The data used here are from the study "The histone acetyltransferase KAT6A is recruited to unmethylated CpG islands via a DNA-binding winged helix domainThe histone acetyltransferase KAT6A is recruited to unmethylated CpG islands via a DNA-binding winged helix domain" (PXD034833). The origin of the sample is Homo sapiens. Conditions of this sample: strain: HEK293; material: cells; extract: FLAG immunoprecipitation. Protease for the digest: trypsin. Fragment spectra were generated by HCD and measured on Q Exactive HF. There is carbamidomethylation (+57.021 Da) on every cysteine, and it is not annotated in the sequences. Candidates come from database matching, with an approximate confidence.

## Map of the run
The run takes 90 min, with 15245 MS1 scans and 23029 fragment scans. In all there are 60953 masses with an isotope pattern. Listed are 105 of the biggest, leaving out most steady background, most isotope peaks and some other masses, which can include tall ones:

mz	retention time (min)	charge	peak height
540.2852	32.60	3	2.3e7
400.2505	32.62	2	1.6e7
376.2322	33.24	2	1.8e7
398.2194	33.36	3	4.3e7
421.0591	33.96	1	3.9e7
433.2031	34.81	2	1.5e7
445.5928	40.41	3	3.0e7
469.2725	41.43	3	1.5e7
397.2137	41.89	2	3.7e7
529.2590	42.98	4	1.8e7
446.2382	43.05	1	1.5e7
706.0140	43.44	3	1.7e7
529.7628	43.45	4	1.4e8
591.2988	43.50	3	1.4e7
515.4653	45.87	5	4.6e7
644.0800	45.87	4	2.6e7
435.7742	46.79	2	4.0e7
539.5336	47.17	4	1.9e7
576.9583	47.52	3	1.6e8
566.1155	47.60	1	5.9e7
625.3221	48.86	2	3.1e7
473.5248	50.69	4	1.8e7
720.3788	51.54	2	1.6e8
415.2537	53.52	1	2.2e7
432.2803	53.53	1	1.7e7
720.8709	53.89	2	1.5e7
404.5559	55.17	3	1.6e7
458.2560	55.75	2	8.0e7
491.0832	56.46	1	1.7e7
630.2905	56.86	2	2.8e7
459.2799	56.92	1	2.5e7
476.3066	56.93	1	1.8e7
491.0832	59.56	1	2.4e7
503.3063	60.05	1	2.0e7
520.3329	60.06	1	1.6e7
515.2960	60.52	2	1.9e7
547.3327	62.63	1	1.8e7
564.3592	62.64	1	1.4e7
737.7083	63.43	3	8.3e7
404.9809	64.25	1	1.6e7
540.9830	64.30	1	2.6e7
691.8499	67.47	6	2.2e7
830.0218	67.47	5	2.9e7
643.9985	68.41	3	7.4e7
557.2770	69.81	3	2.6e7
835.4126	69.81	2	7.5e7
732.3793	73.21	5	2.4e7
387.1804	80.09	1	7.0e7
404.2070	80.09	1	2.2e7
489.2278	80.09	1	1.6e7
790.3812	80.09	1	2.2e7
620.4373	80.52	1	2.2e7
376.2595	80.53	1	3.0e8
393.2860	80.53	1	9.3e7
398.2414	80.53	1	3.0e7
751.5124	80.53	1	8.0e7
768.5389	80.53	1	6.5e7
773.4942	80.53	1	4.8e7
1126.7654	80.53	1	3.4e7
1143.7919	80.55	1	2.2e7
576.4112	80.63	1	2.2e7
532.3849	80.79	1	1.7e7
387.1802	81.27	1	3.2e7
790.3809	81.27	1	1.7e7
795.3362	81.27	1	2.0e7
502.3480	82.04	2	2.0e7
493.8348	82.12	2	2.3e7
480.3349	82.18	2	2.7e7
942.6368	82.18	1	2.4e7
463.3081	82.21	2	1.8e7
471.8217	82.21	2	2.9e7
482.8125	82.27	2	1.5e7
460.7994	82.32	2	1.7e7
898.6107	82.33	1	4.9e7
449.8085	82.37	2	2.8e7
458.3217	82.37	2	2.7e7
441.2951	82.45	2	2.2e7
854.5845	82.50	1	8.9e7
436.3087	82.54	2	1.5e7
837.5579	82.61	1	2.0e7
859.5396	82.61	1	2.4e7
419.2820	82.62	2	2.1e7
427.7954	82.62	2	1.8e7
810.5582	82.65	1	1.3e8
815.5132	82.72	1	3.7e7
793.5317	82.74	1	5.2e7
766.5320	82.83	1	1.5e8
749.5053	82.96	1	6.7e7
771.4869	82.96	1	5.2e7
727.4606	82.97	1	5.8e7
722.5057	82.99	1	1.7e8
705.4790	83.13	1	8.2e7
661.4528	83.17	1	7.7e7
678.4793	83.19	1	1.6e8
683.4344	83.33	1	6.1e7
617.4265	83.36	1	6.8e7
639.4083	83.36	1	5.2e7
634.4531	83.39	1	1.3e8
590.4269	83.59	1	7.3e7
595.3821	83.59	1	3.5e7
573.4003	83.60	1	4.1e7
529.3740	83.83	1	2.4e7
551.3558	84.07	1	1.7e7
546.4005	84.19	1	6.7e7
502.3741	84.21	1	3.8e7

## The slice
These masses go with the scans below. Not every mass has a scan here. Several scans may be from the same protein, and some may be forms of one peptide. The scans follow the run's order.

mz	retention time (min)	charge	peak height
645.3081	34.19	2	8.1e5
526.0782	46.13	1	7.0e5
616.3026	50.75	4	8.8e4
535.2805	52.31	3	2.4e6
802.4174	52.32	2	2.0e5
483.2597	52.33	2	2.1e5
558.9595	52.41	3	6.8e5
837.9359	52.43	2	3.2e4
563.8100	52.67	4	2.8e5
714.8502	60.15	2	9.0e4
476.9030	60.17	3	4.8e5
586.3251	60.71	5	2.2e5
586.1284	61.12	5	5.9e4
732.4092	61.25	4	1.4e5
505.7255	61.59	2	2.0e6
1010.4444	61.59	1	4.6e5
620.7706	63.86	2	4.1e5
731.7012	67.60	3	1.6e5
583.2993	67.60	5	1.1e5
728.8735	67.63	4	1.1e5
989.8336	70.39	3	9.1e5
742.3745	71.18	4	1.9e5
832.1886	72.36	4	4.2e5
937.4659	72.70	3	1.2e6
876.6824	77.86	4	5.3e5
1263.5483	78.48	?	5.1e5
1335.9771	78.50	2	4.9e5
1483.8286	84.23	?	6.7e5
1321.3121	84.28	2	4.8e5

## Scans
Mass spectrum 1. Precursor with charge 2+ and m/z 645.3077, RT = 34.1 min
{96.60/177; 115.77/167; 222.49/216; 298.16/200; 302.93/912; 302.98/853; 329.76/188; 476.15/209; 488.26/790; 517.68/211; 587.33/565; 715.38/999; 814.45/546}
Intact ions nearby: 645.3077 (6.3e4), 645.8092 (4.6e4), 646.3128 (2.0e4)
Putative peptide: SGSDEVQVGQQR
Confidence in the match: strong, 90%
Protein: Complement C3 (C3, P01024)
Fragment annotation: 715.38 (y6); 488.26 (y4); 587.33 (y5); 814.45 (y7); 476.15 (b5)

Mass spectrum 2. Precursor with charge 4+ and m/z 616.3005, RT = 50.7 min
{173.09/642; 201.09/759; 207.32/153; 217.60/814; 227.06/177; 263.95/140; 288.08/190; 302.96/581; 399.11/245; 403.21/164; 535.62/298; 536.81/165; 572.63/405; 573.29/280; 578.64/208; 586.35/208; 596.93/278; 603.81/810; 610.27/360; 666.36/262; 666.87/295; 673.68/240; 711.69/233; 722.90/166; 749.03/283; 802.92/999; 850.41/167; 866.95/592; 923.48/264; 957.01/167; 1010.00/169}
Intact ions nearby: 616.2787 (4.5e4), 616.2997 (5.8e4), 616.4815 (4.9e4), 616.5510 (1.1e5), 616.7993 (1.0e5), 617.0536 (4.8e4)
Putative peptide: AEEDGDLQCLCVKTTSQVRPR
Confidence in the match: strong, 90%
Protein: Platelet factor 4 (PF4, P02776) (or a close relative)
Fragment annotation: 802.92 (y13 2+); 201.09 (b2); 173.09 (a2); 866.95 (y14 2+); 535.62 (y13 3+); 666.87 (y11 2+ 13C); 923.48 (y15 2+); 666.36 (y11 2+); 711.69 (y18 3+); 586.35 (y10 2+); 288.08 (int. DGD); 722.90 (y12 2+); 536.81 (y9 2+)

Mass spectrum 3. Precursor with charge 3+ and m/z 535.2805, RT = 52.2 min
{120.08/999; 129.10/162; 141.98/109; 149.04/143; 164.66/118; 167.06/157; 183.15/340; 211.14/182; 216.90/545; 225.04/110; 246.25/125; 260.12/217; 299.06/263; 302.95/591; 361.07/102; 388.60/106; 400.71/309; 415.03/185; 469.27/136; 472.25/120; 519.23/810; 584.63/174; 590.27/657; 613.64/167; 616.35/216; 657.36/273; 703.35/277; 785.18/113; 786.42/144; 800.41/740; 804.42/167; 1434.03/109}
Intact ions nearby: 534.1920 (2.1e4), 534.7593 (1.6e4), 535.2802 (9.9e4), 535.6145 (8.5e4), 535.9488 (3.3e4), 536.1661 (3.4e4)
Putative peptide: STKGPSVFPLAPCSR
Confidence in the match: strong, 90%
Protein: Immunoglobulin heavy constant gamma 4 (IGHG4, P01861) (or a close relative)
Fragment annotation: 120.08 (Imm-F); 519.23 (y4); 800.41 (y7); 590.27 (y5); 183.15 (int. PL-CO); 400.71 (y7 2+); 703.35 (y6); 657.36 (b7); 260.12 (y4 2+); 211.14 (int. PL); 804.42 (b8); 786.42 (b8-H2O)

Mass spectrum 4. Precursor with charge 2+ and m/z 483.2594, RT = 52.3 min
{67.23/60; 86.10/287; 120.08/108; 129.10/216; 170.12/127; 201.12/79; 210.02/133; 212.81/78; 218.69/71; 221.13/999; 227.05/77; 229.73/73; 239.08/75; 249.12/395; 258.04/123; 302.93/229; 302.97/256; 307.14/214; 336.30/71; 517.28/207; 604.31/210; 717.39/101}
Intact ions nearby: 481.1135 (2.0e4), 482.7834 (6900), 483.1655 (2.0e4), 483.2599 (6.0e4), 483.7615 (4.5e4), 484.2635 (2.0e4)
Putative peptide: TFISPIKC
Confidence in the match: very strong, 99%
Protein: Complement C3 (C3, P01024)
Fragment annotation: 221.13 (a2); 249.12 (b2); 86.10 (Imm-L/I); 307.14 (y2); 604.31 (y5); 517.28 (y4); 120.08 (Imm-F); 717.39 (y6); 201.12 (int. IS)

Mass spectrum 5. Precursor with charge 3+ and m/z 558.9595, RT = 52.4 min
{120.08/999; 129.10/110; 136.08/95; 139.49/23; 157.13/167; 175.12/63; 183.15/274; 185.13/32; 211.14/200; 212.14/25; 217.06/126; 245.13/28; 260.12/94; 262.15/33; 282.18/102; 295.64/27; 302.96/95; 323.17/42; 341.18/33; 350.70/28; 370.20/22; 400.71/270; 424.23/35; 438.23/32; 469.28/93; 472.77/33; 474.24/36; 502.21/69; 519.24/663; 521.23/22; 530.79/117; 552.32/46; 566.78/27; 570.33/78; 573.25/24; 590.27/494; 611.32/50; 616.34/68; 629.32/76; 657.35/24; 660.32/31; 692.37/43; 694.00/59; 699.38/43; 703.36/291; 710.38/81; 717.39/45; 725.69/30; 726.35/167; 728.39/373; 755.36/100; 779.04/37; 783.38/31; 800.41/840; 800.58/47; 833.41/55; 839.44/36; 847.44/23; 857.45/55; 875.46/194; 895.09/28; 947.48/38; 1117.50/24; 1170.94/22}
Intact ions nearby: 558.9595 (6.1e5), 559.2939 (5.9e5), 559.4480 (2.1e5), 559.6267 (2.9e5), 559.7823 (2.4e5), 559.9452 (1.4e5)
Compared with scan 3, the neutral mass is about 71.04 Da heavier. The peaks in common include scan 3's y4, y5, y6, y7 and y7 2+. Moved by the same mass, divided by the ion's charge: scan 3's b7 to 728.39 (b8 here), b8 to 875.46 (b9 here), y4 2+ to 295.64 (y5 2+ here).
Putative peptide: ASTKGPSVFPLAPCSR
Confidence in the match: very strong, 99%
Protein: Immunoglobulin heavy constant gamma 4 (IGHG4, P01861) (or a close relative)
Fragment annotation: 120.08 (Imm-F); 800.41 (y7); 519.24 (y4); 590.27 (y5); 728.39 (b8); 703.36 (y6); 183.15 (int. PL-CO); 400.71 (y7 2+); 211.14 (int. PL); 875.46 (b9); 157.13 (int. LA-CO); 282.18 (int. PLA); 260.12 (b3); 710.38 (b8-H2O); 629.32 (b7); 502.21 (y4-NH3); 175.12 (y1); 857.45 (b9-H2O); 611.32 (b7-H2O); 947.48 (y8); 474.24 (y8 2+); 341.18 (int. GPSV); 262.15 (y2); 438.23 (b9 2+); 185.13 (int. LA); 783.38 (y7-NH3); 245.13 (int. FP); 295.64 (y5 2+); 573.25 (y5-NH3)

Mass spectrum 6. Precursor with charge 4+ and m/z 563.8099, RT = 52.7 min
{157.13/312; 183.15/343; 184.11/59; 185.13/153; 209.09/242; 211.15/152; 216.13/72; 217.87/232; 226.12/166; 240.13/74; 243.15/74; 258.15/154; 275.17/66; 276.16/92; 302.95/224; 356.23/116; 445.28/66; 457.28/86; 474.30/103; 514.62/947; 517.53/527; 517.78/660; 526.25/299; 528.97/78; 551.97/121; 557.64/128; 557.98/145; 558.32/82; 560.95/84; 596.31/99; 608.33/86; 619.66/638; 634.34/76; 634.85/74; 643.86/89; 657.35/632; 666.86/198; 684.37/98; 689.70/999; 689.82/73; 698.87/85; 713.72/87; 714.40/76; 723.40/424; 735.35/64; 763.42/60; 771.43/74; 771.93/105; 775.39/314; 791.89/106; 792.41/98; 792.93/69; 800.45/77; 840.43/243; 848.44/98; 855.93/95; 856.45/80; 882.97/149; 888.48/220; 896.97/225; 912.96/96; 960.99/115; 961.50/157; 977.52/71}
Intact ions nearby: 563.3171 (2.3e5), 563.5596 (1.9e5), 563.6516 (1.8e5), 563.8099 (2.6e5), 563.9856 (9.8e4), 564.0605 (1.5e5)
Putative peptide: LAPLAEDVRGNLRGNTEGLQK with an M+1 precursor
Confidence in the match: moderate, 75%
Protein: Apolipoprotein A-IV (APOA4, P06727), if the peptide is right
Fragment annotation: 689.70 (y19 3+); 514.62 (y14 3+); 517.78 (y19 4+ 13C); 619.66 (y17 3+); 657.35 (y18 3+); 517.53 (y19 4+); 723.40 (b14-NH3 2+); 157.13 (a2); 526.25 (int. PLAED); 258.15 (y2-NH3); 185.13 (b2); 771.93 (y14 2+ 13C); 643.86 (y12 2+); 558.32 (y10 2+); 771.43 (y14 2+); 445.28 (y4); 275.17 (y2)

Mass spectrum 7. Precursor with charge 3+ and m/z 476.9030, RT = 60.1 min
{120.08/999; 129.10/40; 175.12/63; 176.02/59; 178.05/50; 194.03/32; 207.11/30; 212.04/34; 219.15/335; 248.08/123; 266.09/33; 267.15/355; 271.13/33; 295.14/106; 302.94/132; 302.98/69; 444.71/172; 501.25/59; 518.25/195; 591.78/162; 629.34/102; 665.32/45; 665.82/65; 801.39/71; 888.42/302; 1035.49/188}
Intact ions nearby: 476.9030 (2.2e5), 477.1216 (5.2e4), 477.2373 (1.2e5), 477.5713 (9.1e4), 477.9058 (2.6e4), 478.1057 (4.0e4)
Putative peptide: VFFFSGDKYYR
Confidence in the match: very strong, 99%
Protein: Vitronectin (VTN, P04004)
Fragment annotation: 120.08 (Imm-F); 267.15 (int. FF-CO); 219.15 (a2); 888.42 (y7); 518.25 (y8 2+); 1035.49 (y8); 444.71 (y7 2+); 591.78 (y9 2+); 295.14 (int. FF); 629.34 (y4); 801.39 (y6); 665.82 (y10 2+ 13C); 175.12 (y1); 501.25 (y3); 665.32 (y10 2+)

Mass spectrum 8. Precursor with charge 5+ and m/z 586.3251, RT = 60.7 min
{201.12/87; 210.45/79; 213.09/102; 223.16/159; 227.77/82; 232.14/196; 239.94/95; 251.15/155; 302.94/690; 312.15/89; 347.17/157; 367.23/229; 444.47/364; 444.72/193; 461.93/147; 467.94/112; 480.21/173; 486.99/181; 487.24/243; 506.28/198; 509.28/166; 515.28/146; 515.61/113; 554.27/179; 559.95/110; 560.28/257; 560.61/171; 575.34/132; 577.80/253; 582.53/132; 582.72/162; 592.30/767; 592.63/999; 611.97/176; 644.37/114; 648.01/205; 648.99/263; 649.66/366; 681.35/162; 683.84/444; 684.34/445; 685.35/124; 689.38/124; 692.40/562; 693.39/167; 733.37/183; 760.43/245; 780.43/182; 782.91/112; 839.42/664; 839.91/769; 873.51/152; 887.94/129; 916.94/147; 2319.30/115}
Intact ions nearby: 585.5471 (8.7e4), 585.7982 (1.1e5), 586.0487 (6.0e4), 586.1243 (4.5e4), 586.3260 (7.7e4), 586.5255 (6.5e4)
Putative peptide: HITSLEVIKAGPHCPTAQLIATLKN(+0.98)GR with an M+1 precursor
Confidence in the match: very weak, 35%
Protein: Platelet factor 4 (PF4, P02776) (or a close relative), if the peptide is right
Fragment annotation: 692.40 (b13 2+); 760.43 (y7); 232.14 (y2); 780.43 (b7); 582.72 (p-NH3 5+); 681.35 (b6); 223.16 (a2); 347.17 (y3); 251.15 (b2); 873.51 (y8); 461.93 (b13 3+); 515.28 (b14 3+); 575.34 (b11 2+); 582.53 (p-H2O 5+); 689.38 (y6); 685.35 (b19 3+)

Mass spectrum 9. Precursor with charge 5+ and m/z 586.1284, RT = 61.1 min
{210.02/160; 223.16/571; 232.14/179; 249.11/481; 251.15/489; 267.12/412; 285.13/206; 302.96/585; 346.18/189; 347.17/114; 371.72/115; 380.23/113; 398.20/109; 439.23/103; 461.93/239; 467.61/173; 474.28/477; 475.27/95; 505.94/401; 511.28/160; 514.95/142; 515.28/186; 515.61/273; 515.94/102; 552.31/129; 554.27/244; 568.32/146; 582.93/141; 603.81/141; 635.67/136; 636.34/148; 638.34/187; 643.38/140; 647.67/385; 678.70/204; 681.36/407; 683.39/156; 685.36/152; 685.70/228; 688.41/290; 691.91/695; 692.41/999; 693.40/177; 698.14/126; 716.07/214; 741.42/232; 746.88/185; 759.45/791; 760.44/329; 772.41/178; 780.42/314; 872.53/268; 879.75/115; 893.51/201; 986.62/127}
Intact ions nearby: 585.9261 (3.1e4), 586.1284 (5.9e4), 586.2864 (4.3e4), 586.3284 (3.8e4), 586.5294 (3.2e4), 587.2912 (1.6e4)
Putative peptide: HITSLEVIKAGPHCPTAQLIATLKNGR with an M+1 precursor
Confidence in the match: very strong, 99%
Protein: Platelet factor 4 (PF4, P02776) (or a close relative)
Fragment annotation: 692.41 (y13 2+ 13C); 759.45 (y7); 691.91 (y13 2+); 223.16 (a2); 251.15 (b2); 474.28 (y4); 681.36 (b6); 647.67 (b18 3+); 780.42 (b7); 688.41 (y6); 515.61 (b14 3+ 13C); 872.53 (y8); 461.93 (b13 3+); 741.42 (y7-H2O); 685.70 (b19 3+ 13C); 716.07 (y20 3+); 893.51 (b8); 346.18 (y3); 515.28 (b14 3+); 232.14 (y2); 772.41 (b14 2+); 683.39 (b13-H2O 2+); 685.36 (b19 3+); 514.95 (y14 3+); 643.38 (y12 2+); 635.67 (y18 3+); 552.31 (b5); 380.23 (y7 2+); 398.20 (int. PTAQ); 439.23 (b4)

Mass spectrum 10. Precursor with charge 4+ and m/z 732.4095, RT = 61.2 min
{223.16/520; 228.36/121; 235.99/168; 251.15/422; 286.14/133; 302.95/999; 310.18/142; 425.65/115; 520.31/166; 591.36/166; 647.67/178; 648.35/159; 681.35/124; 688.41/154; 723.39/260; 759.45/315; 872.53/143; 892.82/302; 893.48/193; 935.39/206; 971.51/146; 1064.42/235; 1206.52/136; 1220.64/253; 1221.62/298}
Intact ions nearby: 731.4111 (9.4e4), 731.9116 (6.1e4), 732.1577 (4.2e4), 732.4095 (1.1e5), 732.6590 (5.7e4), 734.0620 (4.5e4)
Putative peptide: HITSLEVIKAGPHCPTAQLIATLKNGR with an M+1 precursor
Confidence in the match: weak, 60%
Protein: Platelet factor 4 (PF4, P02776) (or a close relative), if the peptide is right
Fragment annotation: 223.16 (a2); 251.15 (b2); 759.45 (y7); 647.67 (b18 3+); 688.41 (y6); 872.53 (y8); 681.35 (b6)

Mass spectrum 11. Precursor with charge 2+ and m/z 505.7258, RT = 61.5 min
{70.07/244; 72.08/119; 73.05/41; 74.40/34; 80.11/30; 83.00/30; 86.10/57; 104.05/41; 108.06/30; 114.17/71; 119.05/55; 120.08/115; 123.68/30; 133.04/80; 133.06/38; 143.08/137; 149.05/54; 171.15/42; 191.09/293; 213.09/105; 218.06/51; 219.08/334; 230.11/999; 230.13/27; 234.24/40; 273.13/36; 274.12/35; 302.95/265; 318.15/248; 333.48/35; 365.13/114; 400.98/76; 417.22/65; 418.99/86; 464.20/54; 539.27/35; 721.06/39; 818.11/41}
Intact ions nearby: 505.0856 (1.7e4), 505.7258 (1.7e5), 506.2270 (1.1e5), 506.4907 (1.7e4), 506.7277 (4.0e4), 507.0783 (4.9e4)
Putative peptide: SMVVFGCPN
Confidence in the match: very strong, 98%
Protein: Complement C3 (C3, P01024)
Fragment annotation: 230.11 (y2); 219.08 (b2); 191.09 (a2); 318.15 (b3); 70.07 (Imm-P); 72.08 (Imm-V); 120.08 (Imm-F); 365.13 (int. FGC); 213.09 (y2-NH3); 133.04 (Imm-C(cam)); 417.22 (b4); 464.20 (int. VFGC); 218.06 (int. GC); 104.05 (Imm-M); 133.06 (y1)

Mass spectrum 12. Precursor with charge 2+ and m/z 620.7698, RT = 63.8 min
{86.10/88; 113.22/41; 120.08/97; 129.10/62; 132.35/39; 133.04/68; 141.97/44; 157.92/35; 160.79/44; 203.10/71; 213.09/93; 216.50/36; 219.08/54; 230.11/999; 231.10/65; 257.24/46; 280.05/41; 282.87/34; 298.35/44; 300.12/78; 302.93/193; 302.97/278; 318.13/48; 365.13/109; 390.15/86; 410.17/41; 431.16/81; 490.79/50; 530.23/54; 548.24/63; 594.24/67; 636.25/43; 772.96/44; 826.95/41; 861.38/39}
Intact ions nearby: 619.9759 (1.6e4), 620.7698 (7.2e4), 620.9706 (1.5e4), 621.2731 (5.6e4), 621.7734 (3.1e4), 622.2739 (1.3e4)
Putative peptide: TESMVVFGCPN
Confidence in the match: very strong, 99%
Protein: Complement C3 (C3, P01024)
Fragment annotation: 230.11 (y2); 365.13 (int. FGC); 120.08 (Imm-F); 213.09 (b2-H2O); 390.15 (y3); 431.16 (b4-H2O); 300.12 (b3-H2O); 203.10 (a2); 133.04 (Imm-C(cam)); 594.24 (y5); 231.10 (b2); 548.24 (b5); 219.08 (int. SM); 530.23 (b5-H2O); 318.13 (b3)

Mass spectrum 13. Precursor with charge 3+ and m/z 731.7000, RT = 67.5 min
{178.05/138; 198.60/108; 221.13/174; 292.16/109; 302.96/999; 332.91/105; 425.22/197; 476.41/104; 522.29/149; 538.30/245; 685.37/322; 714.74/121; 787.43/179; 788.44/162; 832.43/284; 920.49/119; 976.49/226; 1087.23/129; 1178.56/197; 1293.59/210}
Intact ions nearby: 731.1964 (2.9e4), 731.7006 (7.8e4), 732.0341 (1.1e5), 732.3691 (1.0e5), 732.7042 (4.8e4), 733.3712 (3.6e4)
Putative peptide: YKTTPPVLDSDGSFFLYSR
Confidence in the match: very strong, 99%
Protein: Immunoglobulin heavy constant gamma 4 (IGHG4, P01861)
Fragment annotation: 685.37 (y5); 832.43 (y6); 538.30 (y4); 976.49 (y8); 1293.59 (y11); 425.22 (y3); 1178.56 (y10); 787.43 (b7); 522.29 (int. PPVLD); 292.16 (b2)

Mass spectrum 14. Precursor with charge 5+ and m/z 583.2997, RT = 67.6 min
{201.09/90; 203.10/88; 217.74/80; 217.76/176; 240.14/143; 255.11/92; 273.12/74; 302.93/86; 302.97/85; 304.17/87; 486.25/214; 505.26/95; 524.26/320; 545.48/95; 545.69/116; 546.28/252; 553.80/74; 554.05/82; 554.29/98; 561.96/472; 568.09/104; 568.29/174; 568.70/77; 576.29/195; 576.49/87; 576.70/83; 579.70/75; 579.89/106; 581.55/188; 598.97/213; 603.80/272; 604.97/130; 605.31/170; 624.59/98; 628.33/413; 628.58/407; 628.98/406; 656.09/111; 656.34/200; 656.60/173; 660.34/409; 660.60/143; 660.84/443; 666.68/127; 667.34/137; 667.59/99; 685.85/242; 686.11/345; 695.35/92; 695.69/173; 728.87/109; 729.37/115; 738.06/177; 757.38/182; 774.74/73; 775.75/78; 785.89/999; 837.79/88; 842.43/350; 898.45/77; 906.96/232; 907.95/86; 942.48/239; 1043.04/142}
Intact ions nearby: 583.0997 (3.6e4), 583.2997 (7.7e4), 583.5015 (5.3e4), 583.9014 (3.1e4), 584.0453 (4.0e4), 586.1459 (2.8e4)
Putative peptide: GNTEGLQKSLAELGGHLDQQVEEFRR with an M+1 precursor
Confidence in the match: very strong, 99%
Protein: Apolipoprotein A-IV (APOA4, P06727)
Fragment annotation: 785.89 (y13 2+); 561.96 (y14 3+); 660.84 (y10 2+ 13C); 660.34 (y10 2+); 842.43 (y14 2+); 524.26 (y13 3+); 603.80 (y9 2+); 546.28 (y8 2+); 942.48 (y16 2+); 906.96 (y15 2+); 486.25 (y11 3+); 757.38 (y12 2+); 738.06 (y19 3+); 695.69 (y18 3+ 13C); 605.31 (y15 3+ 13C); 604.97 (y15 3+); 729.37 (y11 2+ 13C); 728.87 (y11 2+); 505.26 (y12 3+); 255.11 (b3-H2O); 695.35 (y18 3+); 201.09 (int. AE); 304.17 (y4 2+); 898.45 (y15-NH3 2+); 579.70 (p-NH3 5+); 273.12 (b3)

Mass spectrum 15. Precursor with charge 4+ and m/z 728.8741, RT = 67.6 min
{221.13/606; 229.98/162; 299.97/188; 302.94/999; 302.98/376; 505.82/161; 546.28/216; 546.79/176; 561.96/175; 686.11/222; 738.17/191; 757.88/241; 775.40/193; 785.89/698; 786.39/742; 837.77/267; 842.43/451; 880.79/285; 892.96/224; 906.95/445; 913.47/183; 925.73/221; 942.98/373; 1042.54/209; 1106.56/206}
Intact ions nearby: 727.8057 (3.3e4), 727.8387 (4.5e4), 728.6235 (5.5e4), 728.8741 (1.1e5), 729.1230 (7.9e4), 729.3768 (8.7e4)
Putative peptide: GNTEGLQKSLAELGGHLDQQVEEFRR with an M+1 precursor
Confidence in the match: weak, 60%
Protein: Apolipoprotein A-IV (APOA4, P06727), if the peptide is right
Fragment annotation: 786.39 (y13 2+ 13C); 785.89 (y13 2+); 842.43 (y14 2+); 906.95 (y15 2+); 546.28 (y8 2+); 1042.54 (y18 2+); 1106.56 (y19 2+); 561.96 (y14 3+)

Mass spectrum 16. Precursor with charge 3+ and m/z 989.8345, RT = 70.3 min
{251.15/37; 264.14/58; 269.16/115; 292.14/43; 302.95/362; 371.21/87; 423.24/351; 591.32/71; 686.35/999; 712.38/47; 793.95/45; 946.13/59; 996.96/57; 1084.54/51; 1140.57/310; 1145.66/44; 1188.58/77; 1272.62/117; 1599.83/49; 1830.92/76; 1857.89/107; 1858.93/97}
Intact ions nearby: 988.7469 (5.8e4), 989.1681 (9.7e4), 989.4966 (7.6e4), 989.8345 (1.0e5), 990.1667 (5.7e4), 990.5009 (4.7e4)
Putative peptide: RVDTVDPPYPRSIAQYWLGCPAPGHL with an M+2 precursor
Confidence in the match: strong, 90%
Protein: Vitronectin (VTN, P04004)
Fragment annotation: 686.35 (b6); 423.24 (y4); 1140.57 (b10); 269.16 (y2); 1858.93 (b16); 371.21 (b3); 591.32 (y6); 292.14 (int. PGH); 251.15 (y2-H2O)

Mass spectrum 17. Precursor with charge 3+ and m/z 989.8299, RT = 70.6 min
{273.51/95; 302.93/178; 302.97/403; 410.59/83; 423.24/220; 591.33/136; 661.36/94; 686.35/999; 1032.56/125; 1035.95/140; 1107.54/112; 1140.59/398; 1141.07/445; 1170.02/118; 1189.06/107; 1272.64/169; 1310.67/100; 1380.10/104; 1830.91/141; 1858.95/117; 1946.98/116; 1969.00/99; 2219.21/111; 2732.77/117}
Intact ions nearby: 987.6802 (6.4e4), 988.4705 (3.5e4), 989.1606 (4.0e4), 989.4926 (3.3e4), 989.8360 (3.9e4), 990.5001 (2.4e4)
Putative peptide: RVDTVDPPYPRSIAQYWLGCPAPGHL with an M+2 precursor
Confidence in the match: very weak, 35%
Next best: RVDTVDPPYPRSIAQ(+0.98)YWLGCPAPGHL with an M+1 precursor [very weak, 25%]
The 1 Da shift has two readings: isotope or deamidation.
Protein: Vitronectin (VTN, P04004), if the peptide is right
Fragment annotation (best match): 686.35 (b6); 423.24 (y4); 591.33 (y6); 1858.95 (b16); 1107.54 (y10)

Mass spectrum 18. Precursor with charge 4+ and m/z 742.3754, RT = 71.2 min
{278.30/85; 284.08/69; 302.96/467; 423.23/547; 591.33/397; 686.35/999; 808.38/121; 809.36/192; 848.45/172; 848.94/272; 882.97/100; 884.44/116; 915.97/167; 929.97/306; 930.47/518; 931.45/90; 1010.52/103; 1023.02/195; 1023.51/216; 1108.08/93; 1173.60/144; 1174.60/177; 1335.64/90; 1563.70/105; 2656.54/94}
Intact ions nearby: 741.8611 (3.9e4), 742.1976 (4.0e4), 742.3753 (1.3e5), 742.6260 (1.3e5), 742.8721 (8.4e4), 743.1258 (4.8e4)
Putative peptide: RVDTVDPPYPRSIAQYWLGCPAPGHL with an M+1 precursor
Confidence in the match: strong, 90%
Protein: Vitronectin (VTN, P04004)
Fragment annotation: 686.35 (b6); 423.23 (y4); 930.47 (b16 2+ 13C); 591.33 (y6); 929.97 (b16 2+); 848.94 (b15 2+ 13C); 1023.02 (b17 2+); 848.45 (b15 2+); 808.38 (y8); 1108.08 (b19 2+)

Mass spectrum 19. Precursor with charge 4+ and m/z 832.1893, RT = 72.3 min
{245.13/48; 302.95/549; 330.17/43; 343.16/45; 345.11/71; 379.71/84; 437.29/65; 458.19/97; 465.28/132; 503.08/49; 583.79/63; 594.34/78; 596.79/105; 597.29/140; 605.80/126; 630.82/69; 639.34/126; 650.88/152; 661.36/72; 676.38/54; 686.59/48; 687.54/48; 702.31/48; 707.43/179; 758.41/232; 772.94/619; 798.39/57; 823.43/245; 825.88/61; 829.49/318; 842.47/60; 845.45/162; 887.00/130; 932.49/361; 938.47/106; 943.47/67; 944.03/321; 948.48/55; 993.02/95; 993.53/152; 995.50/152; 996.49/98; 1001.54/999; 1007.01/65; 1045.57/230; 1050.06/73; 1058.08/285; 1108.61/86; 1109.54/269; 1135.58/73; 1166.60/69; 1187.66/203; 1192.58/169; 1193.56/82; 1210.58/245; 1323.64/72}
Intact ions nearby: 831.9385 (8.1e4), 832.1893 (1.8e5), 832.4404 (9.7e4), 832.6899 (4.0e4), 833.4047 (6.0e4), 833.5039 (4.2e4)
Putative peptide: IITHPNFNGNTLDNDIM(+15.99)LIKLSSPATLNSR
Confidence in the match: strong, 90%
Protein: Trypsin (P00761, Sus scrofa), a common contaminant
Fragment annotation: 932.49 (y9); 823.43 (b7); 758.41 (y7); 1045.57 (y10); 1192.58 (b11-NH3); 845.45 (y8); 993.53 (y18-H2O 2+); 597.29 (b11-NH3 2+ 13C); 465.28 (b4); 596.79 (b11-NH3 2+); 458.19 (int. LDND); 379.71 (y7 2+); 1050.06 (y19-H2O 2+); 661.36 (y6); 345.11 (int. DND); 1166.60 (y21 2+); 437.29 (a4); 676.38 (b6); 343.16 (int. LDN); 330.17 (int. TLD)

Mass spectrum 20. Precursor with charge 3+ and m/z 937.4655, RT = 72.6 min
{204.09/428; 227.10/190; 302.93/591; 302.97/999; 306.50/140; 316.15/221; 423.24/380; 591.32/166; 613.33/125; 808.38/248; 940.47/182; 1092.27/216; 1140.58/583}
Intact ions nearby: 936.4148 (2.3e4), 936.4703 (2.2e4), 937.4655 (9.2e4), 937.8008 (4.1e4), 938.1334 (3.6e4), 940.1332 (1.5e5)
Putative peptide: VDTVDPPYPRSIAQYWLGCPAPGHL with an M+1 precursor
Confidence in the match: weak, 60%
Protein: Vitronectin (VTN, P04004), if the peptide is right
Fragment annotation: 1140.58 (b10); 423.24 (y4); 808.38 (y8); 316.15 (b3); 591.32 (y6)

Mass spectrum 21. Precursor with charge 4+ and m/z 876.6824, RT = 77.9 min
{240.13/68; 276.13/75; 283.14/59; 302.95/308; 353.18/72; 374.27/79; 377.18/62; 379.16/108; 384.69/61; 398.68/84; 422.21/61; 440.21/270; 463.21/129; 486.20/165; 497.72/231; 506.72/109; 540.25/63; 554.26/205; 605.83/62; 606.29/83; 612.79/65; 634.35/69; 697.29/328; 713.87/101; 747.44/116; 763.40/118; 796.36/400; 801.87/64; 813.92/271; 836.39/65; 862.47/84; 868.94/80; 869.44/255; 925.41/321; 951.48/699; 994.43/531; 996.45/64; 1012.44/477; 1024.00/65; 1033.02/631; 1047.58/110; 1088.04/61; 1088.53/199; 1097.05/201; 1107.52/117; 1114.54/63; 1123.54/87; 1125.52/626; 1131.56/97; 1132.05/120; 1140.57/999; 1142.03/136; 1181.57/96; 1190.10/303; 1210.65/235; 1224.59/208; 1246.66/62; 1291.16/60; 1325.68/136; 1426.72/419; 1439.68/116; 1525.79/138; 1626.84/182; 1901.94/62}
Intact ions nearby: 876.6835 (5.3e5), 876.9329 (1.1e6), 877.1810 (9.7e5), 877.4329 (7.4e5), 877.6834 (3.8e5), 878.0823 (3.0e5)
Putative peptide: (-17.03)-QAKEPCVESLVSQYFQTVTDYGKDLMEKVK
Confidence in the match: very strong, 99%
Protein: Apolipoprotein A-II (APOA2, P02652)
Fragment annotation: 1140.57 (y19 2+); 951.48 (y16 2+); 1033.02 (y17 2+); 1125.52 (b10); 994.43 (b9-H2O); 1012.44 (b9); 1426.72 (y12); 796.36 (b7); 697.29 (b6); 925.41 (b8); 1190.10 (y20 2+); 813.92 (y14 2+); 440.21 (b4); 869.44 (y15-NH3 2+); 1210.65 (y10); 497.72 (b9-H2O 2+); 1224.59 (b11); 554.26 (b10-H2O 2+); 1097.05 (y18 2+); 1088.53 (y18-NH3 2+); 1626.84 (y14); 486.20 (int. EPCV); 1525.79 (y13); 1325.68 (y11); 463.21 (b8 2+); 1132.05 (y19-NH3 2+); 763.40 (y13 2+); 1107.52 (b10-H2O); 747.44 (y6); 1439.68 (b13); 1047.58 (y9); 506.72 (b9 2+); 379.16 (int. SQY); 713.87 (y12 2+); 1131.56 (y29 3+); 398.68 (b7 2+); 862.47 (y7); 868.94 (y15-H2O 2+); 374.27 (y3); 276.13 (int. FQ); 634.35 (y5); 1024.00 (y17-H2O 2+); 801.87 (b14 2+); 377.18 (int. FQT); 605.83 (y10 2+); 1901.94 (y16); 1088.04 (y18-H2O 2+); 422.21 (b4-H2O)

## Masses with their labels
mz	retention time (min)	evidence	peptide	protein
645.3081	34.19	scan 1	SGSDEVQVGQQR	C3
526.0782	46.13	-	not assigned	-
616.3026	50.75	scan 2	AEEDGDLQCLCVKTTSQVRPR	PF4 (or a close relative)
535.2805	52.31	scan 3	STKGPSVFPLAPCSR	IGHG4 (or a close relative)
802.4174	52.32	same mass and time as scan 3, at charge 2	STKGPSVFPLAPCSR	IGHG4 (or a close relative)
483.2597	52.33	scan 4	TFISPIKC	C3
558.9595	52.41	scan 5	ASTKGPSVFPLAPCSR	IGHG4 (or a close relative)
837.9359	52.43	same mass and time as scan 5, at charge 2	ASTKGPSVFPLAPCSR	IGHG4 (or a close relative)
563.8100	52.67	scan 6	LAPLAEDVRGNLRGNTEGLQK with an M+1 precursor (uncertain)	APOA4, if the peptide is right
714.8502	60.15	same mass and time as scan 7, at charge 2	VFFFSGDKYYR	VTN
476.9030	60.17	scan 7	VFFFSGDKYYR	VTN
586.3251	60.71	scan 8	HITSLEVIKAGPHCPTAQLIATLKN(+0.98)GR with an M+1 precursor (only a guess)	PF4 (or a close relative), if the peptide is right
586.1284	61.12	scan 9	HITSLEVIKAGPHCPTAQLIATLKNGR with an M+1 precursor	PF4 (or a close relative)
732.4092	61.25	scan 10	HITSLEVIKAGPHCPTAQLIATLKNGR with an M+1 precursor (uncertain)	PF4 (or a close relative), if the peptide is right
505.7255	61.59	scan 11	SMVVFGCPN	C3
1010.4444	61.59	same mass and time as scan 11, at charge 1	SMVVFGCPN	C3
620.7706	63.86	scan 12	TESMVVFGCPN	C3
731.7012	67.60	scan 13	YKTTPPVLDSDGSFFLYSR	IGHG4
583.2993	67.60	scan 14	GNTEGLQKSLAELGGHLDQQVEEFRR with an M+1 precursor	APOA4
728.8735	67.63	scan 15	GNTEGLQKSLAELGGHLDQQVEEFRR with an M+1 precursor (uncertain)	APOA4, if the peptide is right
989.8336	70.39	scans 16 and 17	RVDTVDPPYPRSIAQYWLGCPAPGHL with an M+2 precursor	VTN
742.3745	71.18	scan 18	RVDTVDPPYPRSIAQYWLGCPAPGHL with an M+1 precursor	VTN
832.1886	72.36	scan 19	IITHPNFNGNTLDNDIM(+15.99)LIKLSSPATLNSR	Trypsin (P00761) of Sus scrofa, a contaminant
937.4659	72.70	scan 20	VDTVDPPYPRSIAQYWLGCPAPGHL with an M+1 precursor (uncertain)	VTN, if the peptide is right
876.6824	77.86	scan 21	(-17.03)-QAKEPCVESLVSQYFQTVTDYGKDLMEKVK	APOA2
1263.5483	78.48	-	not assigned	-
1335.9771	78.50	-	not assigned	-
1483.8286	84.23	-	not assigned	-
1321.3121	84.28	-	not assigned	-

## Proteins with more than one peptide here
- Scans 1, 4, 11 and 12: 4 peptides of Complement C3 (C3, P01024). These scans cover residues 1571-1590 and 1653-1663 of its 1663 residues.
- Scans 2 and 9: 2 peptides of Platelet factor 4 (PF4, P02776). These scans cover residues 33-80 of its 101 residues. Each could also come from a close relative. Scans 8 and 10 may belong here too.
- Scans 3, 5 and 13: 3 peptides of Immunoglobulin heavy constant gamma 4 (IGHG4, P01861). These scans cover residues 1-16 and 271-289 of its 396 residues. 2 of the peptides could also come from a close relative.
- Scans 7, 16 and 18: 2 peptides of Vitronectin (VTN, P04004). These scans cover residues 436-446 and 453-478 of its 478 residues. Scans 17 and 20 may belong here too.